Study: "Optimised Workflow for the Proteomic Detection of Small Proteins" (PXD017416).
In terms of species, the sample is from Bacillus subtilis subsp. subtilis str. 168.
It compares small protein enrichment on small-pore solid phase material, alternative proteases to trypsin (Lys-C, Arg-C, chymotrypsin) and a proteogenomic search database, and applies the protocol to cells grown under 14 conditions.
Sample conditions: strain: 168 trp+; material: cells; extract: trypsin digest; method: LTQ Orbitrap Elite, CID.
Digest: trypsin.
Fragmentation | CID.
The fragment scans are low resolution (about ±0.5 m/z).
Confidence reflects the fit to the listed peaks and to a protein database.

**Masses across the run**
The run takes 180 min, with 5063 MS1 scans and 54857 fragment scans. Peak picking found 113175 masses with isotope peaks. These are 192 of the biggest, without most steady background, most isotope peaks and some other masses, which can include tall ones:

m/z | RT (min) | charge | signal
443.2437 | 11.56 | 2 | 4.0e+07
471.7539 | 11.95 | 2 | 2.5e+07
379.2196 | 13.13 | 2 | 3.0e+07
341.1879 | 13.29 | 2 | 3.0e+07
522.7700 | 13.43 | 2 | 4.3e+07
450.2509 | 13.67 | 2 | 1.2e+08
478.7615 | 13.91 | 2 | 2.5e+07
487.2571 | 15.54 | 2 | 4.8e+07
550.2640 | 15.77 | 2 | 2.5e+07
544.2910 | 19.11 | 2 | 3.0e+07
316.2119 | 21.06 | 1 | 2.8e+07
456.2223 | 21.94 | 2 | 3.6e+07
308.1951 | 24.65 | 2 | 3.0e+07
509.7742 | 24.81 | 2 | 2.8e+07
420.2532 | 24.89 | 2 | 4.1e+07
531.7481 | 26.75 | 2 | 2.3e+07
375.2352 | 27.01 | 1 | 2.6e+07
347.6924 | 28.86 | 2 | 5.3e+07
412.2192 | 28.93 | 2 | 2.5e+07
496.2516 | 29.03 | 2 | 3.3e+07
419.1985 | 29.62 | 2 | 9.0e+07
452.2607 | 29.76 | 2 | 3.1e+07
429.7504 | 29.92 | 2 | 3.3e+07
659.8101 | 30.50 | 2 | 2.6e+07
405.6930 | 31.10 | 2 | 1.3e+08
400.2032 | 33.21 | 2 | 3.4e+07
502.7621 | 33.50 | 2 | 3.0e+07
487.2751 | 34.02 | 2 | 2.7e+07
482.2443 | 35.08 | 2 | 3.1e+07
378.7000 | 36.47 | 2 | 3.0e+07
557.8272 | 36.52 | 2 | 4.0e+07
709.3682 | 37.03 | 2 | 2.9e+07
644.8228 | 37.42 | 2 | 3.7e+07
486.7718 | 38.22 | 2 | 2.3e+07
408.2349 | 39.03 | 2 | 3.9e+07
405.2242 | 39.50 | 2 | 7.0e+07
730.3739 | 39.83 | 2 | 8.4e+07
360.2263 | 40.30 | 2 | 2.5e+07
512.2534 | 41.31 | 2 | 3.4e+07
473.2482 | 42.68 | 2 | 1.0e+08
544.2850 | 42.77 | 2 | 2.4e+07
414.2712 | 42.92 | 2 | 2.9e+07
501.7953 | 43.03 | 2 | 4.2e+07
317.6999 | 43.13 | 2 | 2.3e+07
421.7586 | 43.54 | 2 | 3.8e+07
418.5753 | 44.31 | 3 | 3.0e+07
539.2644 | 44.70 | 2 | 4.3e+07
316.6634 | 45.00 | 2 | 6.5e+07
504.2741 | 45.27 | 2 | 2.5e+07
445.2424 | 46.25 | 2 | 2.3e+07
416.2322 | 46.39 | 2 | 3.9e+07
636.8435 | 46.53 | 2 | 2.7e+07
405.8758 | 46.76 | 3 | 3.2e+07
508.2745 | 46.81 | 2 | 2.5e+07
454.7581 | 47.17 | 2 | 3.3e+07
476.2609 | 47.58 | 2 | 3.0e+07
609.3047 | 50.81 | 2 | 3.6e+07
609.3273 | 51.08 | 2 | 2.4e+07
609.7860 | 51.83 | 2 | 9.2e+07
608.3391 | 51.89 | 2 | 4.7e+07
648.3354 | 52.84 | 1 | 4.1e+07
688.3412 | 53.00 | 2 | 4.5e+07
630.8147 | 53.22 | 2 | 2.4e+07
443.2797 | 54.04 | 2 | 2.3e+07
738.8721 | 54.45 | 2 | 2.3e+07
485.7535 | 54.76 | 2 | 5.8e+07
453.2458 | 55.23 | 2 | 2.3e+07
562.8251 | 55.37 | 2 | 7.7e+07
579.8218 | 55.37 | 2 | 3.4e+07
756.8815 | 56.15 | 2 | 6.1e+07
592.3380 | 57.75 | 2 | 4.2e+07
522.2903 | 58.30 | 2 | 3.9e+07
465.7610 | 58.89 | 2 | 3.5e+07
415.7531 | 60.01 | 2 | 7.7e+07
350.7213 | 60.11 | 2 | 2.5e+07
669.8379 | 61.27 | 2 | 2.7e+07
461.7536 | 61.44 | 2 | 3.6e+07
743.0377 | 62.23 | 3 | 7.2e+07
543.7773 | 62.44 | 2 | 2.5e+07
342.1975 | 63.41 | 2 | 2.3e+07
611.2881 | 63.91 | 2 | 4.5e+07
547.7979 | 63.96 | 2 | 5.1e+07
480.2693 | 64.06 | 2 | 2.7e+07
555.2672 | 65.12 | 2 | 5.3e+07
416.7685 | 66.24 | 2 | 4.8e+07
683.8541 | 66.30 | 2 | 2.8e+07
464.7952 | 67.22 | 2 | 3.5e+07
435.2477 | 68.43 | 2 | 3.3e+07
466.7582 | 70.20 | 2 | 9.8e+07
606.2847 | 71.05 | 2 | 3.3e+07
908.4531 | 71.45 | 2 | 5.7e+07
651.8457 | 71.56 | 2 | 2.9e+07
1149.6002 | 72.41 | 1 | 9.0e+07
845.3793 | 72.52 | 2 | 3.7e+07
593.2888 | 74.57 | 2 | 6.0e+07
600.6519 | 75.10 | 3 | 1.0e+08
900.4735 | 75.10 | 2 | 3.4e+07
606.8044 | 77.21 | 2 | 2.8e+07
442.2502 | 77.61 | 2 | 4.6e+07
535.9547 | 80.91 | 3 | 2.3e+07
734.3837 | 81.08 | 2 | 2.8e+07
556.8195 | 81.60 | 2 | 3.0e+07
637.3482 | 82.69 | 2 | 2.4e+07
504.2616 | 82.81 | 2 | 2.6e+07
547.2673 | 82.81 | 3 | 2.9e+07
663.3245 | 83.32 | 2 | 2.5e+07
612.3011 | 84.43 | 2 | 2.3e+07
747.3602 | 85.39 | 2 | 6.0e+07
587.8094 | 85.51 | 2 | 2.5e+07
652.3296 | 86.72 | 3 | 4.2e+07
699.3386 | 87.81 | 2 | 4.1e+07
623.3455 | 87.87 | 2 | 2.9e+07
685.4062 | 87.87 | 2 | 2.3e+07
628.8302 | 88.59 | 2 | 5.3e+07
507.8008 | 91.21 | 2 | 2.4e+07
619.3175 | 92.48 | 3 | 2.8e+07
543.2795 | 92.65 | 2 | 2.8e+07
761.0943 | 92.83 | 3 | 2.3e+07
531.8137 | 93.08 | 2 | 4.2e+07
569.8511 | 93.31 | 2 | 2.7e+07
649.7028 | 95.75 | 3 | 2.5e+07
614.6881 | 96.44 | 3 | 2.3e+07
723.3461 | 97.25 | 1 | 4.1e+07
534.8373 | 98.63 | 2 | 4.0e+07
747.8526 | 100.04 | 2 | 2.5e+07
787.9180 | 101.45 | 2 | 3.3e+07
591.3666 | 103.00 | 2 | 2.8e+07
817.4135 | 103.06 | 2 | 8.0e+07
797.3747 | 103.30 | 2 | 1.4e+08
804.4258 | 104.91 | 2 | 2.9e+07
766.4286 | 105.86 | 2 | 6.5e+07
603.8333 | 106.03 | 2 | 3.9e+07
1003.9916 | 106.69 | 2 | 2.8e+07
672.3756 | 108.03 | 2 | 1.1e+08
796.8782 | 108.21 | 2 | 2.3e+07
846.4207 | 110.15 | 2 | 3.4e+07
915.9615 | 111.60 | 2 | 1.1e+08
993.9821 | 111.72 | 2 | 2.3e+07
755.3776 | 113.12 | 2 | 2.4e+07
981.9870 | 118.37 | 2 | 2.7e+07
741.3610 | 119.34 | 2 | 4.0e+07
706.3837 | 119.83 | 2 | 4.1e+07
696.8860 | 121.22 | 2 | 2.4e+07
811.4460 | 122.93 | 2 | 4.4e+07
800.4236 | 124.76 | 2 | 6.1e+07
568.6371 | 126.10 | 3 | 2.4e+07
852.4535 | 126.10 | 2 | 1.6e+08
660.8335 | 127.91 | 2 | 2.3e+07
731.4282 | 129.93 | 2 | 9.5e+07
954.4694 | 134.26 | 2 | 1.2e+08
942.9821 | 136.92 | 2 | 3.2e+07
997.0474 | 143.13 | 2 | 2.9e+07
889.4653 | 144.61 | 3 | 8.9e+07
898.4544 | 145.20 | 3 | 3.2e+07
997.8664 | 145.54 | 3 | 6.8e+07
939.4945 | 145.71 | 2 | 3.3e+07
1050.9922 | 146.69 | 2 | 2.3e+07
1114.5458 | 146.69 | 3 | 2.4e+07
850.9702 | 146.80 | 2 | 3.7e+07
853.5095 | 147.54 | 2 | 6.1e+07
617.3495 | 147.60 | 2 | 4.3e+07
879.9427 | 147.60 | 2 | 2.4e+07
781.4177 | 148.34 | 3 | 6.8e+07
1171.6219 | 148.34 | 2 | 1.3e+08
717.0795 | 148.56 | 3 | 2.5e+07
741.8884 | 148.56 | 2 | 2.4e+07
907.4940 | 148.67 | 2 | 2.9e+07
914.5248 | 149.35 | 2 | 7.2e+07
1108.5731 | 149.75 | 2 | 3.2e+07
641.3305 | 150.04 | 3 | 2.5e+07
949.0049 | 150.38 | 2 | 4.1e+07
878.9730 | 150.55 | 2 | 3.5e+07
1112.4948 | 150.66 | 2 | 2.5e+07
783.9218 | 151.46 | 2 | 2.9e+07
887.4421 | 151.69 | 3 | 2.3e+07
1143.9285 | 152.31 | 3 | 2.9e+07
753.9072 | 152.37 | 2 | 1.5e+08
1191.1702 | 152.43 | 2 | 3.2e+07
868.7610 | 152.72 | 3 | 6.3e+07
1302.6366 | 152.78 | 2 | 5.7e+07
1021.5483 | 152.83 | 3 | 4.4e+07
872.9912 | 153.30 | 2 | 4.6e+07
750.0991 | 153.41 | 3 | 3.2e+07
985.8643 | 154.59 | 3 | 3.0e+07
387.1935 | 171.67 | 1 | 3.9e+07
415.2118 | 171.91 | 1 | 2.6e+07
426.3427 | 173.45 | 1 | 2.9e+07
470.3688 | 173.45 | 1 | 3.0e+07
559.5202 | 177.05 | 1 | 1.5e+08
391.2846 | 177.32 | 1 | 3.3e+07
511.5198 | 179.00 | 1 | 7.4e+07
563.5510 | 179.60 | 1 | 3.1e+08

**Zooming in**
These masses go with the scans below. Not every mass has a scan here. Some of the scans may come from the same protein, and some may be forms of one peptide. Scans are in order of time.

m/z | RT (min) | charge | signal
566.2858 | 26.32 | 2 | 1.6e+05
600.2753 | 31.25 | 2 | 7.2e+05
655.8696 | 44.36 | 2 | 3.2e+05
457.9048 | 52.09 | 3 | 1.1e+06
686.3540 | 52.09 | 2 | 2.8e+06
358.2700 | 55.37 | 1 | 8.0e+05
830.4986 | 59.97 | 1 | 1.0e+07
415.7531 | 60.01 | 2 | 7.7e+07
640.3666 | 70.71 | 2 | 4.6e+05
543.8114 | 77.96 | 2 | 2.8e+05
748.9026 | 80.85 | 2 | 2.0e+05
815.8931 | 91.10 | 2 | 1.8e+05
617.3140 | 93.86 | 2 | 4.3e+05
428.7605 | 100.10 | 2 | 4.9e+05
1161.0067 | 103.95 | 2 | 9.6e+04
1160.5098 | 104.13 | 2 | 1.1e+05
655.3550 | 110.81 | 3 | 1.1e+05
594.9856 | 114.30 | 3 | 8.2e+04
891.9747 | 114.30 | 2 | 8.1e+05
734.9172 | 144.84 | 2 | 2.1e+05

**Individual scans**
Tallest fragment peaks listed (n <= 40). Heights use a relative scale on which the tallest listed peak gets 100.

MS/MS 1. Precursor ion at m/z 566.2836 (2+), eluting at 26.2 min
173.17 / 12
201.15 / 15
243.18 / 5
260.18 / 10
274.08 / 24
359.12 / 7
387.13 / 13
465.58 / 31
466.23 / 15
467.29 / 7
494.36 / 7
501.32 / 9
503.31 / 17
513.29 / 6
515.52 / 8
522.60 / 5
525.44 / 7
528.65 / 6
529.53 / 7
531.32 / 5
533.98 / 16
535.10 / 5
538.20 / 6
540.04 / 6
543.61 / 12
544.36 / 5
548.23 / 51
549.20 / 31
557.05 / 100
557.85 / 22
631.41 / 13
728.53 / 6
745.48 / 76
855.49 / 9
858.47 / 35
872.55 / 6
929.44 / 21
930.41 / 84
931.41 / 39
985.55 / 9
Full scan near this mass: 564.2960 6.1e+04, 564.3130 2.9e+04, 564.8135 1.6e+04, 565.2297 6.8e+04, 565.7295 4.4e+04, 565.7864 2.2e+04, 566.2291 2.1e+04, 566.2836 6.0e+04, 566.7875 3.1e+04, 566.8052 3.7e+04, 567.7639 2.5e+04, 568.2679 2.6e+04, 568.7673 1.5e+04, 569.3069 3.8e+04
Suggested sequence: SGEINQNELK (firm, 99%)
From: UPF0053 protein YrkA (yrkA, P54428)
Annotated peaks: 557.05 = prec-H2O++; 745.48 = y6; 858.47 = y7; 274.08 = b3; 503.31 = y4; 387.13 = b4; 631.41 = y5; 260.18 = y2; 985.55 = b9; 501.32 = b5; 494.36 = y8++; 359.12 = a4; 728.53 = y6-NH3; 872.55 = b8; 243.18 = y2-NH3

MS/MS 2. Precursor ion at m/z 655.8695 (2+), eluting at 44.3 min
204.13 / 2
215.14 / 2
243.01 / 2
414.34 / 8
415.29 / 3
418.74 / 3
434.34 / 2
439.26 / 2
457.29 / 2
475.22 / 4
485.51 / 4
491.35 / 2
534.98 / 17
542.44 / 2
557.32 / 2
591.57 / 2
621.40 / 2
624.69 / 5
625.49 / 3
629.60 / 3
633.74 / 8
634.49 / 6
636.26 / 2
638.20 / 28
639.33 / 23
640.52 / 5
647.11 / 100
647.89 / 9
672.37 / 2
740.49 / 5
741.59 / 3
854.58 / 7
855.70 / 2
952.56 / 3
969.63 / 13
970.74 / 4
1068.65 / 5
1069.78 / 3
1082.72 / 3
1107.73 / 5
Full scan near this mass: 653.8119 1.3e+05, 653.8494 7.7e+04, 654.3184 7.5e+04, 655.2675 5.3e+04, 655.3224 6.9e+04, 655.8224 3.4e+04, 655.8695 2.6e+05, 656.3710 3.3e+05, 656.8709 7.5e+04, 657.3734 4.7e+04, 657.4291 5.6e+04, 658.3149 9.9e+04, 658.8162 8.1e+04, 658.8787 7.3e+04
Suggested sequence: not identified

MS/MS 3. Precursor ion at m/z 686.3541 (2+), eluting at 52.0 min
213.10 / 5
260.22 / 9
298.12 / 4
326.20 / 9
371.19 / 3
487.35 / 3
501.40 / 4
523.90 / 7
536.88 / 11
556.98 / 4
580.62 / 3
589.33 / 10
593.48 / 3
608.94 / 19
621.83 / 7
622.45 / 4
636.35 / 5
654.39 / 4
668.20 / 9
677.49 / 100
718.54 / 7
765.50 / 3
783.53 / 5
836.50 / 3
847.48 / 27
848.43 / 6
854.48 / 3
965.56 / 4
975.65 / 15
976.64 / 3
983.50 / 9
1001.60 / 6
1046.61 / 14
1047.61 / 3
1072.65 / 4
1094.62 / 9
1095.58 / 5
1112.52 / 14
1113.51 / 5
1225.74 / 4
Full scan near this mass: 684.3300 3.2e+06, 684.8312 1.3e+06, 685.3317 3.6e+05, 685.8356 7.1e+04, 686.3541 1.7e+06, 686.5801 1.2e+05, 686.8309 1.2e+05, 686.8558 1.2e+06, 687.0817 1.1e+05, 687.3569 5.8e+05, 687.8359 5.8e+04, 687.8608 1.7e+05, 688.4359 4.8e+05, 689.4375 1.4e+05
Suggested sequence: (+26)-EGIAKEEAEELK (good, 85%)
From: Large ribosomal subunit protein bL12 (rplL, P02394)
Annotated peaks: 677.49 = prec-H2O++; 847.48 = y7; 608.94 = y11++; 975.65 = y8; 1046.61 = y9; 1112.52 = b10; 589.33 = y5; 326.20 = b3; 260.22 = y2; 983.50 = b9; 1094.62 = b10-H2O; 523.90 = y9++; 718.54 = y6; 848.43 = y7 iso1; 783.53 = b7; 636.35 = b6-H2O; 1113.51 = b10 iso1; 213.10 = b2; 965.56 = b9-H2O; 654.39 = b6; 1225.74 = b11; 501.40 = y4-NH3; 298.12 = a3; 976.64 = y8 iso1; 854.48 = b8; 1047.61 = y9 iso1; 765.50 = b7-H2O; 836.50 = b8-H2O; 371.19 = y3-H2O

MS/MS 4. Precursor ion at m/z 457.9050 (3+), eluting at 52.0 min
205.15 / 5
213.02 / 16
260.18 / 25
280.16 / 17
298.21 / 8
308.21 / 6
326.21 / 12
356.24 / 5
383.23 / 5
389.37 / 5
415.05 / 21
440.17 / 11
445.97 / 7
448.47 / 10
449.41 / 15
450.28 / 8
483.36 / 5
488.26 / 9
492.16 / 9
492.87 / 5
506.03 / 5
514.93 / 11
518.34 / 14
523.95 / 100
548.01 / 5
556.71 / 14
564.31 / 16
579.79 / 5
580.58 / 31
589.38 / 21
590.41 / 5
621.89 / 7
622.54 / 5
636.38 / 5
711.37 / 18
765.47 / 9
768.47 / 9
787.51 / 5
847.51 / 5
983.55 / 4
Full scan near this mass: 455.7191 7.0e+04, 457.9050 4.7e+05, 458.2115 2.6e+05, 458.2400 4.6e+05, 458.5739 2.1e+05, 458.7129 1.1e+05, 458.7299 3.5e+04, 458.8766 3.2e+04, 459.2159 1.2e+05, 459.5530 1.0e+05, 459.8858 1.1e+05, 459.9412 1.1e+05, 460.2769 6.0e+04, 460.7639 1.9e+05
The same neutral mass as scan 3, at another charge and at about the same time. Recurring here: scan 3's b2, b3, b9, y2, y5, y7 and y9++.
Suggested sequence: (+26)-EGIAKEEAEELK (fair, 70%)
From: Large ribosomal subunit protein bL12 (rplL, P02394), if the peptide is right
Annotated peaks: 523.95 = y9++; 580.58 = y10++; 260.18 = y2; 589.38 = y5; 213.02 = b2; 518.34 = y4; 556.71 = b10++; 326.21 = b3; 514.93 = y9-H2O++; 488.26 = y8++; 765.47 = b7-H2O; 492.16 = b9++; 298.21 = a3; 308.21 = b3-H2O; 636.38 = b6-H2O; 389.37 = y3; 383.23 = b7-H2O++; 847.51 = y7; 483.36 = b9-H2O++; 590.41 = y5 iso1; 983.55 = b9

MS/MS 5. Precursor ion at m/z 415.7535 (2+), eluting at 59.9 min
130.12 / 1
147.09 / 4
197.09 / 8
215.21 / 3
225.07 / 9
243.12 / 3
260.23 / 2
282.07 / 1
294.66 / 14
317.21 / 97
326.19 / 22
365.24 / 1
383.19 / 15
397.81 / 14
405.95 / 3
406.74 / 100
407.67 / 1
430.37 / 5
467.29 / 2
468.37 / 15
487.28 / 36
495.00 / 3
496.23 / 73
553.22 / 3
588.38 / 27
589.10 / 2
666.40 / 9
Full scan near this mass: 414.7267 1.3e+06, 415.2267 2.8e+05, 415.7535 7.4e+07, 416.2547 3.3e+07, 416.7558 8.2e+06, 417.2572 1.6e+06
Suggested sequence: EITGLGLK (firm, 99%)
From: Large ribosomal subunit protein bL12 (rplL, P02394)
Annotated peaks: 406.74 = prec-H2O++; 317.21 = y3; 496.23 = b5-H2O; 487.28 = y5; 588.38 = y6; 326.19 = b3-H2O; 383.19 = b4-H2O; 294.66 = y6++; 666.40 = b7-H2O; 225.07 = b2-H2O; 430.37 = y4; 147.09 = y1; 553.22 = b6-H2O; 215.21 = a2; 260.23 = y2; 130.12 = y1-NH3

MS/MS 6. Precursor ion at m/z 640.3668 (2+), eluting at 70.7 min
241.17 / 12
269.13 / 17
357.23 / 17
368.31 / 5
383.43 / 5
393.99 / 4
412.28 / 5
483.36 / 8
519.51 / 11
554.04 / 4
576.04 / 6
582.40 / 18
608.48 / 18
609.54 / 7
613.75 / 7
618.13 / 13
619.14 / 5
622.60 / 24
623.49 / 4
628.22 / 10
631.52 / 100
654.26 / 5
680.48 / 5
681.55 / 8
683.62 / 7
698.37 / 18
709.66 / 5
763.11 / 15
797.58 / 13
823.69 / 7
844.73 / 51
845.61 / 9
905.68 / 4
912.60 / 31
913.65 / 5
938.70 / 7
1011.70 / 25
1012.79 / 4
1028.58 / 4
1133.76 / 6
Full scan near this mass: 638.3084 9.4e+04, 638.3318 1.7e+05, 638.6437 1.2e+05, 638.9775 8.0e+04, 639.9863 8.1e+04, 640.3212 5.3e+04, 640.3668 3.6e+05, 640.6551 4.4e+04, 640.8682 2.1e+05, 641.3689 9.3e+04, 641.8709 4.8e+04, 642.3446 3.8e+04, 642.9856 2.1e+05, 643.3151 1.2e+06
Suggested sequence: (+26)-ELVDNTPKPLK (fair, 65%)
From: Large ribosomal subunit protein bL12 (rplL, P02394), if the peptide is right
Annotated peaks: 631.52 = prec-H2O++; 912.60 = y8; 1011.70 = y9; 698.37 = b6; 582.40 = y5; 269.13 = b2; 357.23 = y3; 797.58 = y7; 241.17 = a2; 483.36 = b4; 683.62 = y6; 1133.76 = b10; 680.48 = b6-H2O; 913.65 = y8 iso1; 368.31 = b3; 905.68 = b8-H2O; 1012.79 = y9 iso1; 554.04 = y10-H2O++

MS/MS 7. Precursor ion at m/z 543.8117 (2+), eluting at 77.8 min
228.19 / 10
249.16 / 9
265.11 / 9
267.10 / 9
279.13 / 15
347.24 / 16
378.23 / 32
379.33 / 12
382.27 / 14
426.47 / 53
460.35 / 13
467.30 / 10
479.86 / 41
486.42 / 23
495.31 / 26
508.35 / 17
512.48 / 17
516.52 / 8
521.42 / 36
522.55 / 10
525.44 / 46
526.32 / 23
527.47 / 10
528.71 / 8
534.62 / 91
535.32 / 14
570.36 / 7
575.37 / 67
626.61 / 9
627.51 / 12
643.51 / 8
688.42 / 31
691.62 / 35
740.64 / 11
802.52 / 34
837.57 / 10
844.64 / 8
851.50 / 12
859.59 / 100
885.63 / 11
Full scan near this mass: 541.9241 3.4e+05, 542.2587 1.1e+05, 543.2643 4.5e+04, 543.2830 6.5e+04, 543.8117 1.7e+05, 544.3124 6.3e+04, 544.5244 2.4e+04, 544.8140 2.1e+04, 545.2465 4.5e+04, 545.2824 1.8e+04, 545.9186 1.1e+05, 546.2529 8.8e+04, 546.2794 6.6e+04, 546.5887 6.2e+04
Suggested sequence: AGVGNIDLSIK (firm, 99%)
From: Carboxy-terminal processing protease CtpA (ctpA, O34666)
Annotated peaks: 859.59 = y8; 534.62 = prec-H2O++; 575.37 = y5; 479.86 = y9++; 802.52 = y7; 688.42 = y6; 495.31 = b6-NH3; 508.35 = y10++; 512.48 = b6; 347.24 = y3; 382.27 = b5-NH3; 460.35 = y4; 627.51 = b7; 740.64 = b8; 228.19 = b3; 267.10 = b4-H2O

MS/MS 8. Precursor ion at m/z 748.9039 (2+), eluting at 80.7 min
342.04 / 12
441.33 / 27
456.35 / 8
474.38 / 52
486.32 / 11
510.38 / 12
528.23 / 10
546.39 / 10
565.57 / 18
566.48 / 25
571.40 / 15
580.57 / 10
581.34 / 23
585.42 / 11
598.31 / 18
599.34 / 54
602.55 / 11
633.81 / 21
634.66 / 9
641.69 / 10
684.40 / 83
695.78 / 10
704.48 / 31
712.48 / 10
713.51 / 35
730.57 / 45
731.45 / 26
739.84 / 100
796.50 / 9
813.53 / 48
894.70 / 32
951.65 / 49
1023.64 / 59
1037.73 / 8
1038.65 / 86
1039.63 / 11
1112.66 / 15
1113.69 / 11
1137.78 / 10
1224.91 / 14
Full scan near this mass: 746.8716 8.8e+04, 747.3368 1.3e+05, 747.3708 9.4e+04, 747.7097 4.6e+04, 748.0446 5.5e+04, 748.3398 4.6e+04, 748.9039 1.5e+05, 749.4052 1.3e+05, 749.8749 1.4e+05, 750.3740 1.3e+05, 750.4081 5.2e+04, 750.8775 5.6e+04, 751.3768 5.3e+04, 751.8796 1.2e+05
Suggested sequence: (cam)-SGASVSGPIPLPTEK (fair, 65%)
From: Small ribosomal subunit protein uS10 (rpsJ, P21471), if the peptide is right
Annotated peaks: 739.84 = prec-H2O++; 1038.65 = y10; 684.40 = y6; 1023.64 = b11; 474.38 = y4; 951.65 = y9; 813.53 = b9; 894.70 = y8; 441.33 = b5-H2O; 1224.91 = y12; 585.42 = b7-H2O; 1039.63 = y10 iso1; 546.39 = b6; 1137.78 = y11; 456.35 = y4-H2O

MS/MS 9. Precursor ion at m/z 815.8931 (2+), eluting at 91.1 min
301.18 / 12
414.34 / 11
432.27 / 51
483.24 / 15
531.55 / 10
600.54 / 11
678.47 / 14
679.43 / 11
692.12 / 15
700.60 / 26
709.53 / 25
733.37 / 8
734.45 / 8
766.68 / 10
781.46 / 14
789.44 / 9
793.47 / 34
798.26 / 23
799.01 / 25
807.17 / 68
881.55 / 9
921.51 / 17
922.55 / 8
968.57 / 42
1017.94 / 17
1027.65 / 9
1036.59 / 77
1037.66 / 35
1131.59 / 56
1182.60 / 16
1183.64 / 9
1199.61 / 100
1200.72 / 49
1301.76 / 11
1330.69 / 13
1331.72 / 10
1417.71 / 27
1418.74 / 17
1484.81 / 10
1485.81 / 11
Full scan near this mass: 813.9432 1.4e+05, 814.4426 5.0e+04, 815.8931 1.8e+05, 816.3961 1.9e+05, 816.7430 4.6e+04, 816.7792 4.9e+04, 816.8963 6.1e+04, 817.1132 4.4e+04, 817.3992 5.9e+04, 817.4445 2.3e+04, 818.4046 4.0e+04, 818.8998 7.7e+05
Suggested sequence: VNSMYDQDFVSVVK (firm, 99%)
From: Carboxy-terminal processing protease CtpA (ctpA, O34666)
Annotated peaks: 1199.61 = y10; 1036.59 = y9; 807.17 = prec-H2O++; 432.27 = b4 or y4; 1200.72 = y10 iso1; 1037.66 = y9 iso1; 793.47 = y7; 1417.71 = y12; 700.60 = y12-H2O++; 709.53 = y12++; 1418.74 = y12 iso1; 921.51 = y8; 1182.60 = y10-NH3 or b10-NH3; 678.47 = y6; 1330.69 = y11; 301.18 = b3; 414.34 = y4-H2O or b4-H2O; 1485.81 = b13 iso1; 600.54 = y10++; 1331.72 = y11 iso1; 766.68 = y13++; 1484.81 = b13; 531.55 = y5; 922.55 = y8 iso1

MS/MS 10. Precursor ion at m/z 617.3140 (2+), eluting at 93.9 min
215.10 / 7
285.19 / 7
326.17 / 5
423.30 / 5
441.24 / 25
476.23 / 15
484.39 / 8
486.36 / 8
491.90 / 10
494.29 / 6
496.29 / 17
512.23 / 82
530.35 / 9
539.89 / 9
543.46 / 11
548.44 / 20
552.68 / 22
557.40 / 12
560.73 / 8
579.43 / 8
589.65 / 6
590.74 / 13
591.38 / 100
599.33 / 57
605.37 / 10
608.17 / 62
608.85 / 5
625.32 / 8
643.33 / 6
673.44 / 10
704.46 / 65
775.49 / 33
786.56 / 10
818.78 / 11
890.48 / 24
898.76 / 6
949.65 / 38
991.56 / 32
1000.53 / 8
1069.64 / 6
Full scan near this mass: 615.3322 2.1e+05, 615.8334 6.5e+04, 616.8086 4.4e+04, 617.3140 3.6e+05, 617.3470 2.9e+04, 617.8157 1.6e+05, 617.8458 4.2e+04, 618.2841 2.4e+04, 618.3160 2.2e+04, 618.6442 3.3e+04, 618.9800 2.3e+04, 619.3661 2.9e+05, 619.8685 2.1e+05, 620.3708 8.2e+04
Suggested sequence: ELTDAIDSLEK (firm, 99%)
From: Carboxy-terminal processing protease CtpA (ctpA, O34666)
Annotated peaks: 591.38 = y5; 512.23 = b5-H2O; 704.46 = y6; 608.17 = prec-H2O++; 775.49 = y7; 991.56 = y9; 441.24 = b4-H2O; 890.48 = y8; 496.29 = y9++; 476.23 = y4; 530.35 = b5; 625.32 = b6-H2O; 215.10 = a2; 643.33 = b6; 1069.64 = b10-H2O; 326.17 = b3-H2O

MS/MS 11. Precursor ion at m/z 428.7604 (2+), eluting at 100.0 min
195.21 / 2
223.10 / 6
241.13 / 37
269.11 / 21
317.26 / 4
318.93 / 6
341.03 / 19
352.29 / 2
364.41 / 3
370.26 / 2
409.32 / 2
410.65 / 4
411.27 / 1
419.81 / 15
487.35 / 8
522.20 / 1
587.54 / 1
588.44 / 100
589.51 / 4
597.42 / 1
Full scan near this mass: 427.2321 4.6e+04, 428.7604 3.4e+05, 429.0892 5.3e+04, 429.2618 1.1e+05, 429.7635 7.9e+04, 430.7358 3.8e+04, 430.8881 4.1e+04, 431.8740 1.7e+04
Against scan 5, the neutral mass is about 26.01 Da heavier. The peaks in common include that scan's y3, y5 and y6.
Suggested sequence: (+26)-EITGLGLK (good, 85%)
From: Large ribosomal subunit protein bL12 (rplL, P02394)
Annotated peaks: 588.44 = y6; 241.13 = a2; 269.11 = b2; 419.81 = prec-H2O++; 487.35 = y5; 317.26 = y3; 589.51 = y6 iso1; 352.29 = b3-H2O; 370.26 = b3; 597.42 = b6

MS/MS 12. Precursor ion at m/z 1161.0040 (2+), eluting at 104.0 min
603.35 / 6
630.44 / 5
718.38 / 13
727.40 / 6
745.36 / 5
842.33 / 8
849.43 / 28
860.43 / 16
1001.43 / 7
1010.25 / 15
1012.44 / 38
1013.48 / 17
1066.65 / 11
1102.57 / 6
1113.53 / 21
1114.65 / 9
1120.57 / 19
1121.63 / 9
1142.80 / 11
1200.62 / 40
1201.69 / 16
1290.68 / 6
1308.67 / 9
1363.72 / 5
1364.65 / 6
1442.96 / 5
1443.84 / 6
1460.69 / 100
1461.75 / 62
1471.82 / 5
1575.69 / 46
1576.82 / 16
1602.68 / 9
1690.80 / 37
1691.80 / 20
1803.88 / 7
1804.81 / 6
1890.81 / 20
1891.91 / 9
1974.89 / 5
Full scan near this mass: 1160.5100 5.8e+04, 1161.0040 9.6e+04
Suggested sequence: GMIQSLDDPYSTYMDQEQAK at M+1 (good, 90%)
From: Carboxy-terminal processing protease CtpA (ctpA, O34666)
Annotated peaks: 1460.69 = y12; 1461.75 = y12 iso1; 1575.69 = y13; 1200.62 = y10; 1012.44 = y8; 1690.80 = y14; 849.43 = y7; 1113.53 = y9; 1890.81 = y16; 1691.80 = y14 iso1; 1120.57 = b10; 1013.48 = y8 iso1; 1201.69 = y10 iso1; 1576.82 = y13 iso1; 860.43 = b8; 1010.25 = y17++; 718.38 = y6; 1066.65 = y18++; 1602.68 = b14; 1114.65 = y9 iso1; 1308.67 = b12; 1891.91 = y16 iso1; 1121.63 = b10 iso1; 842.33 = b8-H2O; 1803.88 = y15; 603.35 = y5; 1290.68 = b12-H2O; 1804.81 = y15 iso1; 727.40 = b7-H2O; 1102.57 = b10-H2O; 1974.89 = b17; 745.36 = b7; 1471.82 = b13; 630.44 = b6; 1363.72 = y11

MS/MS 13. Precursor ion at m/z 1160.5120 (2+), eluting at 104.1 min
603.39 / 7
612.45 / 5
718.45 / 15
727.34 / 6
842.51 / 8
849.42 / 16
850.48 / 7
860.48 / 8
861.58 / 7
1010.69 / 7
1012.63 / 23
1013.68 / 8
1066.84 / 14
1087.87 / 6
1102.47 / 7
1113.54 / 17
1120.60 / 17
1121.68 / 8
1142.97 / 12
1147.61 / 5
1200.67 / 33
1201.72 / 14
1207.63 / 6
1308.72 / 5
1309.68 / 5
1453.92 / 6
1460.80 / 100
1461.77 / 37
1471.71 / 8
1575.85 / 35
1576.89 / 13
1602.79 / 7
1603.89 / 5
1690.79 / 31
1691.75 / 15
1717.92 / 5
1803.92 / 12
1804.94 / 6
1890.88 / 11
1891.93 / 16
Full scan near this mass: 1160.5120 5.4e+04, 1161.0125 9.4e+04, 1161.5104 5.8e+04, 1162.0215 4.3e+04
Suggested sequence: GMIQSLDDPYSTYMDQEQAK (firm, 99%)
From: Carboxy-terminal processing protease CtpA (ctpA, O34666)
Annotated peaks: 1460.80 = y12; 1461.77 = y12 iso1; 1575.85 = y13; 1200.67 = y10; 1690.79 = y14; 1012.63 = y8; 1120.60 = b10; 1113.54 = y9; 1891.93 = y16 iso1; 849.42 = y7; 1691.75 = y14 iso1; 718.45 = y6; 1201.72 = y10 iso1; 1066.84 = y18++; 1576.89 = y13 iso1; 1803.92 = y15; 1890.88 = y16; 1013.68 = y8 iso1; 1471.71 = b13; 842.51 = b8-H2O; 860.48 = b8; 1121.68 = b10 iso1; 603.39 = y5; 850.48 = y7 iso1; 1602.79 = b14; 1102.47 = b10-H2O; 1207.63 = b11; 727.34 = b7-H2O; 1804.94 = y15 iso1; 1717.92 = b15; 1603.89 = b14 iso1; 612.45 = b6-H2O; 1309.68 = b12 iso1; 1308.72 = b12

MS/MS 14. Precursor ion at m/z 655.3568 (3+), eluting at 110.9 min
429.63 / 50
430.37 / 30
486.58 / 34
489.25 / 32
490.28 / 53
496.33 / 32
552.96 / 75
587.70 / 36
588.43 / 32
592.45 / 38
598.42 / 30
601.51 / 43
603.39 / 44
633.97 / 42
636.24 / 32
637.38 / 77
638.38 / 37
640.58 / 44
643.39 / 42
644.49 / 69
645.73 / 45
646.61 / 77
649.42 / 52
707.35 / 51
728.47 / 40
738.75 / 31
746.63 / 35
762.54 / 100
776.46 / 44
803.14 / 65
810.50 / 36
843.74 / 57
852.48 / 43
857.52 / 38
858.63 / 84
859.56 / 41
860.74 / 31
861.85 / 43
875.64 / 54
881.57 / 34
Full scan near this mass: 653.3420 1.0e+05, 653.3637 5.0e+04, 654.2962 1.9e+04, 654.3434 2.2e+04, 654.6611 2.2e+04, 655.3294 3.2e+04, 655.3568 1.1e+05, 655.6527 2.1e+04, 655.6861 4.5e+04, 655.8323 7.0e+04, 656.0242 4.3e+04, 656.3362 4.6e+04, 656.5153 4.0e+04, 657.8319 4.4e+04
Suggested sequence: YPVLNGDKDSIIGFINAK (firm, 99%)
From: UPF0053 protein YrkA (yrkA, P54428)
Annotated peaks: 762.54 = y7; 644.49 = b6; 803.14 = y15++; 875.64 = y8; 649.42 = y6; 603.39 = y11++; 852.48 = y16++; 592.45 = y5; 746.63 = y14++

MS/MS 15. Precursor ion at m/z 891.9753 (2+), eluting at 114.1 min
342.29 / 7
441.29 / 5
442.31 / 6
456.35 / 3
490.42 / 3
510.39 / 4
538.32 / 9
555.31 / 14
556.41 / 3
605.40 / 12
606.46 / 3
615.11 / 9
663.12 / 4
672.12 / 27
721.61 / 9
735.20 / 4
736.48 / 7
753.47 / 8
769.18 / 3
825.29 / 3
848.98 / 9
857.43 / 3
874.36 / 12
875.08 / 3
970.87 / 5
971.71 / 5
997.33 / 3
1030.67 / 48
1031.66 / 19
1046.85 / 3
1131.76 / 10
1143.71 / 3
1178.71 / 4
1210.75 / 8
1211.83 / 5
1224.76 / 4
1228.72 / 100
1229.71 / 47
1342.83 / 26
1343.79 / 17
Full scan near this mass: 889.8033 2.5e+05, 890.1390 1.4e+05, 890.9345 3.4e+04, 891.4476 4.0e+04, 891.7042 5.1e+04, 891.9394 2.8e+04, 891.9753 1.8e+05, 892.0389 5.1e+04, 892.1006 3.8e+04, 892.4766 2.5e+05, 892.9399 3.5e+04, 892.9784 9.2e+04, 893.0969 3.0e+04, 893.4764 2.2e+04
Suggested sequence: IDIVNPTPQTVDALMR (good, 90%)
From: Small ribosomal subunit protein uS10 (rpsJ, P21471)
Annotated peaks: 1228.72 = y11; 1030.67 = y9; 1229.71 = y11 iso1; 672.12 = y12++; 1342.83 = y12; 1031.66 = y9 iso1; 1343.79 = y12 iso1; 555.31 = b5; 605.40 = y5; 1131.76 = y10; 615.11 = y11++; 538.32 = b5-NH3; 721.61 = y13++; 1210.75 = y11-H2O; 753.47 = b7; 736.48 = b7-NH3; 342.29 = b3; 441.29 = b4; 1211.83 = y11-H2O iso1; 1178.71 = b11; 556.41 = b5 iso1; 606.46 = y5 iso1; 490.42 = y4

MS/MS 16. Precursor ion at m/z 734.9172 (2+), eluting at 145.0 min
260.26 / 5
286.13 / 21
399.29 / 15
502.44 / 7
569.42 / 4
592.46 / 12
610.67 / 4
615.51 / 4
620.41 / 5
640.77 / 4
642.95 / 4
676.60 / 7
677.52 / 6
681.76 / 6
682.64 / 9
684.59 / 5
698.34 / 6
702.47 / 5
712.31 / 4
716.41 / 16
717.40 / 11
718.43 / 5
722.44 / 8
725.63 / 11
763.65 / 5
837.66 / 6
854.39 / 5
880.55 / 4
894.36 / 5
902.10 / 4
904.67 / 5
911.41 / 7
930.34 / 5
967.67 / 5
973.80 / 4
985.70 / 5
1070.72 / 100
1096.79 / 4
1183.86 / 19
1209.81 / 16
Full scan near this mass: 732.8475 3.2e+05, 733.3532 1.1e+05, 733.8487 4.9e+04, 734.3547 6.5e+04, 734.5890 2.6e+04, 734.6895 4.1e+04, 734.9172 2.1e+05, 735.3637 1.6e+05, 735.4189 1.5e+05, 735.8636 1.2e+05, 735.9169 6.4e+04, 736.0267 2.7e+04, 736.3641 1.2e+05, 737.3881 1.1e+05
Suggested sequence: (cam)-LDLPSGVDIEIKL (fair, 70%)
From: Small ribosomal subunit protein uS10 (rpsJ, P21471), if the peptide is right
Annotated peaks: 1070.72 = y10; 286.13 = b2; 1183.86 = y11; 1209.81 = b11; 399.29 = b3; 592.46 = y11++; 722.44 = b7-NH3; 502.44 = y4; 967.67 = b9; 260.26 = y2; 854.39 = b8; 973.80 = y9; 615.51 = y5; 1096.79 = b10

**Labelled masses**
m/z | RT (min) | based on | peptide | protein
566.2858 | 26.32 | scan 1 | SGEINQNELK | yrkA
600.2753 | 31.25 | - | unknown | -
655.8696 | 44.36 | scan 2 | unknown | -
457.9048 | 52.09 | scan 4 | (+26)-EGIAKEEAEELK (uncertain) | rplL, if the peptide is right
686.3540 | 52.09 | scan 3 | (+26)-EGIAKEEAEELK | rplL
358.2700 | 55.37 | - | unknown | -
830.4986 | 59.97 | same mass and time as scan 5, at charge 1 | EITGLGLK | rplL
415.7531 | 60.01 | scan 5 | EITGLGLK | rplL
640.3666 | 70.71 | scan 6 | (+26)-ELVDNTPKPLK (uncertain) | rplL, if the peptide is right
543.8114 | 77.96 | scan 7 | AGVGNIDLSIK | ctpA
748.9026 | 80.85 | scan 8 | (cam)-SGASVSGPIPLPTEK (uncertain) | rpsJ, if the peptide is right
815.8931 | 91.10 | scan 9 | VNSMYDQDFVSVVK | ctpA
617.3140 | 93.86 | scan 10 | ELTDAIDSLEK | ctpA
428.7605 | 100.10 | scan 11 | (+26)-EITGLGLK | rplL
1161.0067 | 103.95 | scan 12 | GMIQSLDDPYSTYMDQEQAK at M+1 | ctpA
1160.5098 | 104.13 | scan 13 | GMIQSLDDPYSTYMDQEQAK | ctpA
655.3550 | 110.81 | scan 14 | YPVLNGDKDSIIGFINAK | yrkA
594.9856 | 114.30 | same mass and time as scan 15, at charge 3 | IDIVNPTPQTVDALMR | rpsJ
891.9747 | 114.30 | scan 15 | IDIVNPTPQTVDALMR | rpsJ
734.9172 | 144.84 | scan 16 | (cam)-LDLPSGVDIEIKL (uncertain) | rpsJ, if the peptide is right

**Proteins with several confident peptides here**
- Scans 1 and 14: 2 peptides of UPF0053 protein YrkA (yrkA, P54428). These scans cover residues 194-203 and 250-267 of its 434 residues.
- Scans 3, 5 and 11: 2 peptides of Large ribosomal subunit protein bL12 (rplL, P02394). These scans cover residues 77-84 and 99-110 of its 123 residues. Scans 4 and 6 may belong here too.
- Scans 7, 9, 10, 12 and 13: 4 peptides of Carboxy-terminal processing protease CtpA (ctpA, O34666). These scans cover residues 74-93, 174-184, 217-227 and 405-418 of its 466 residues.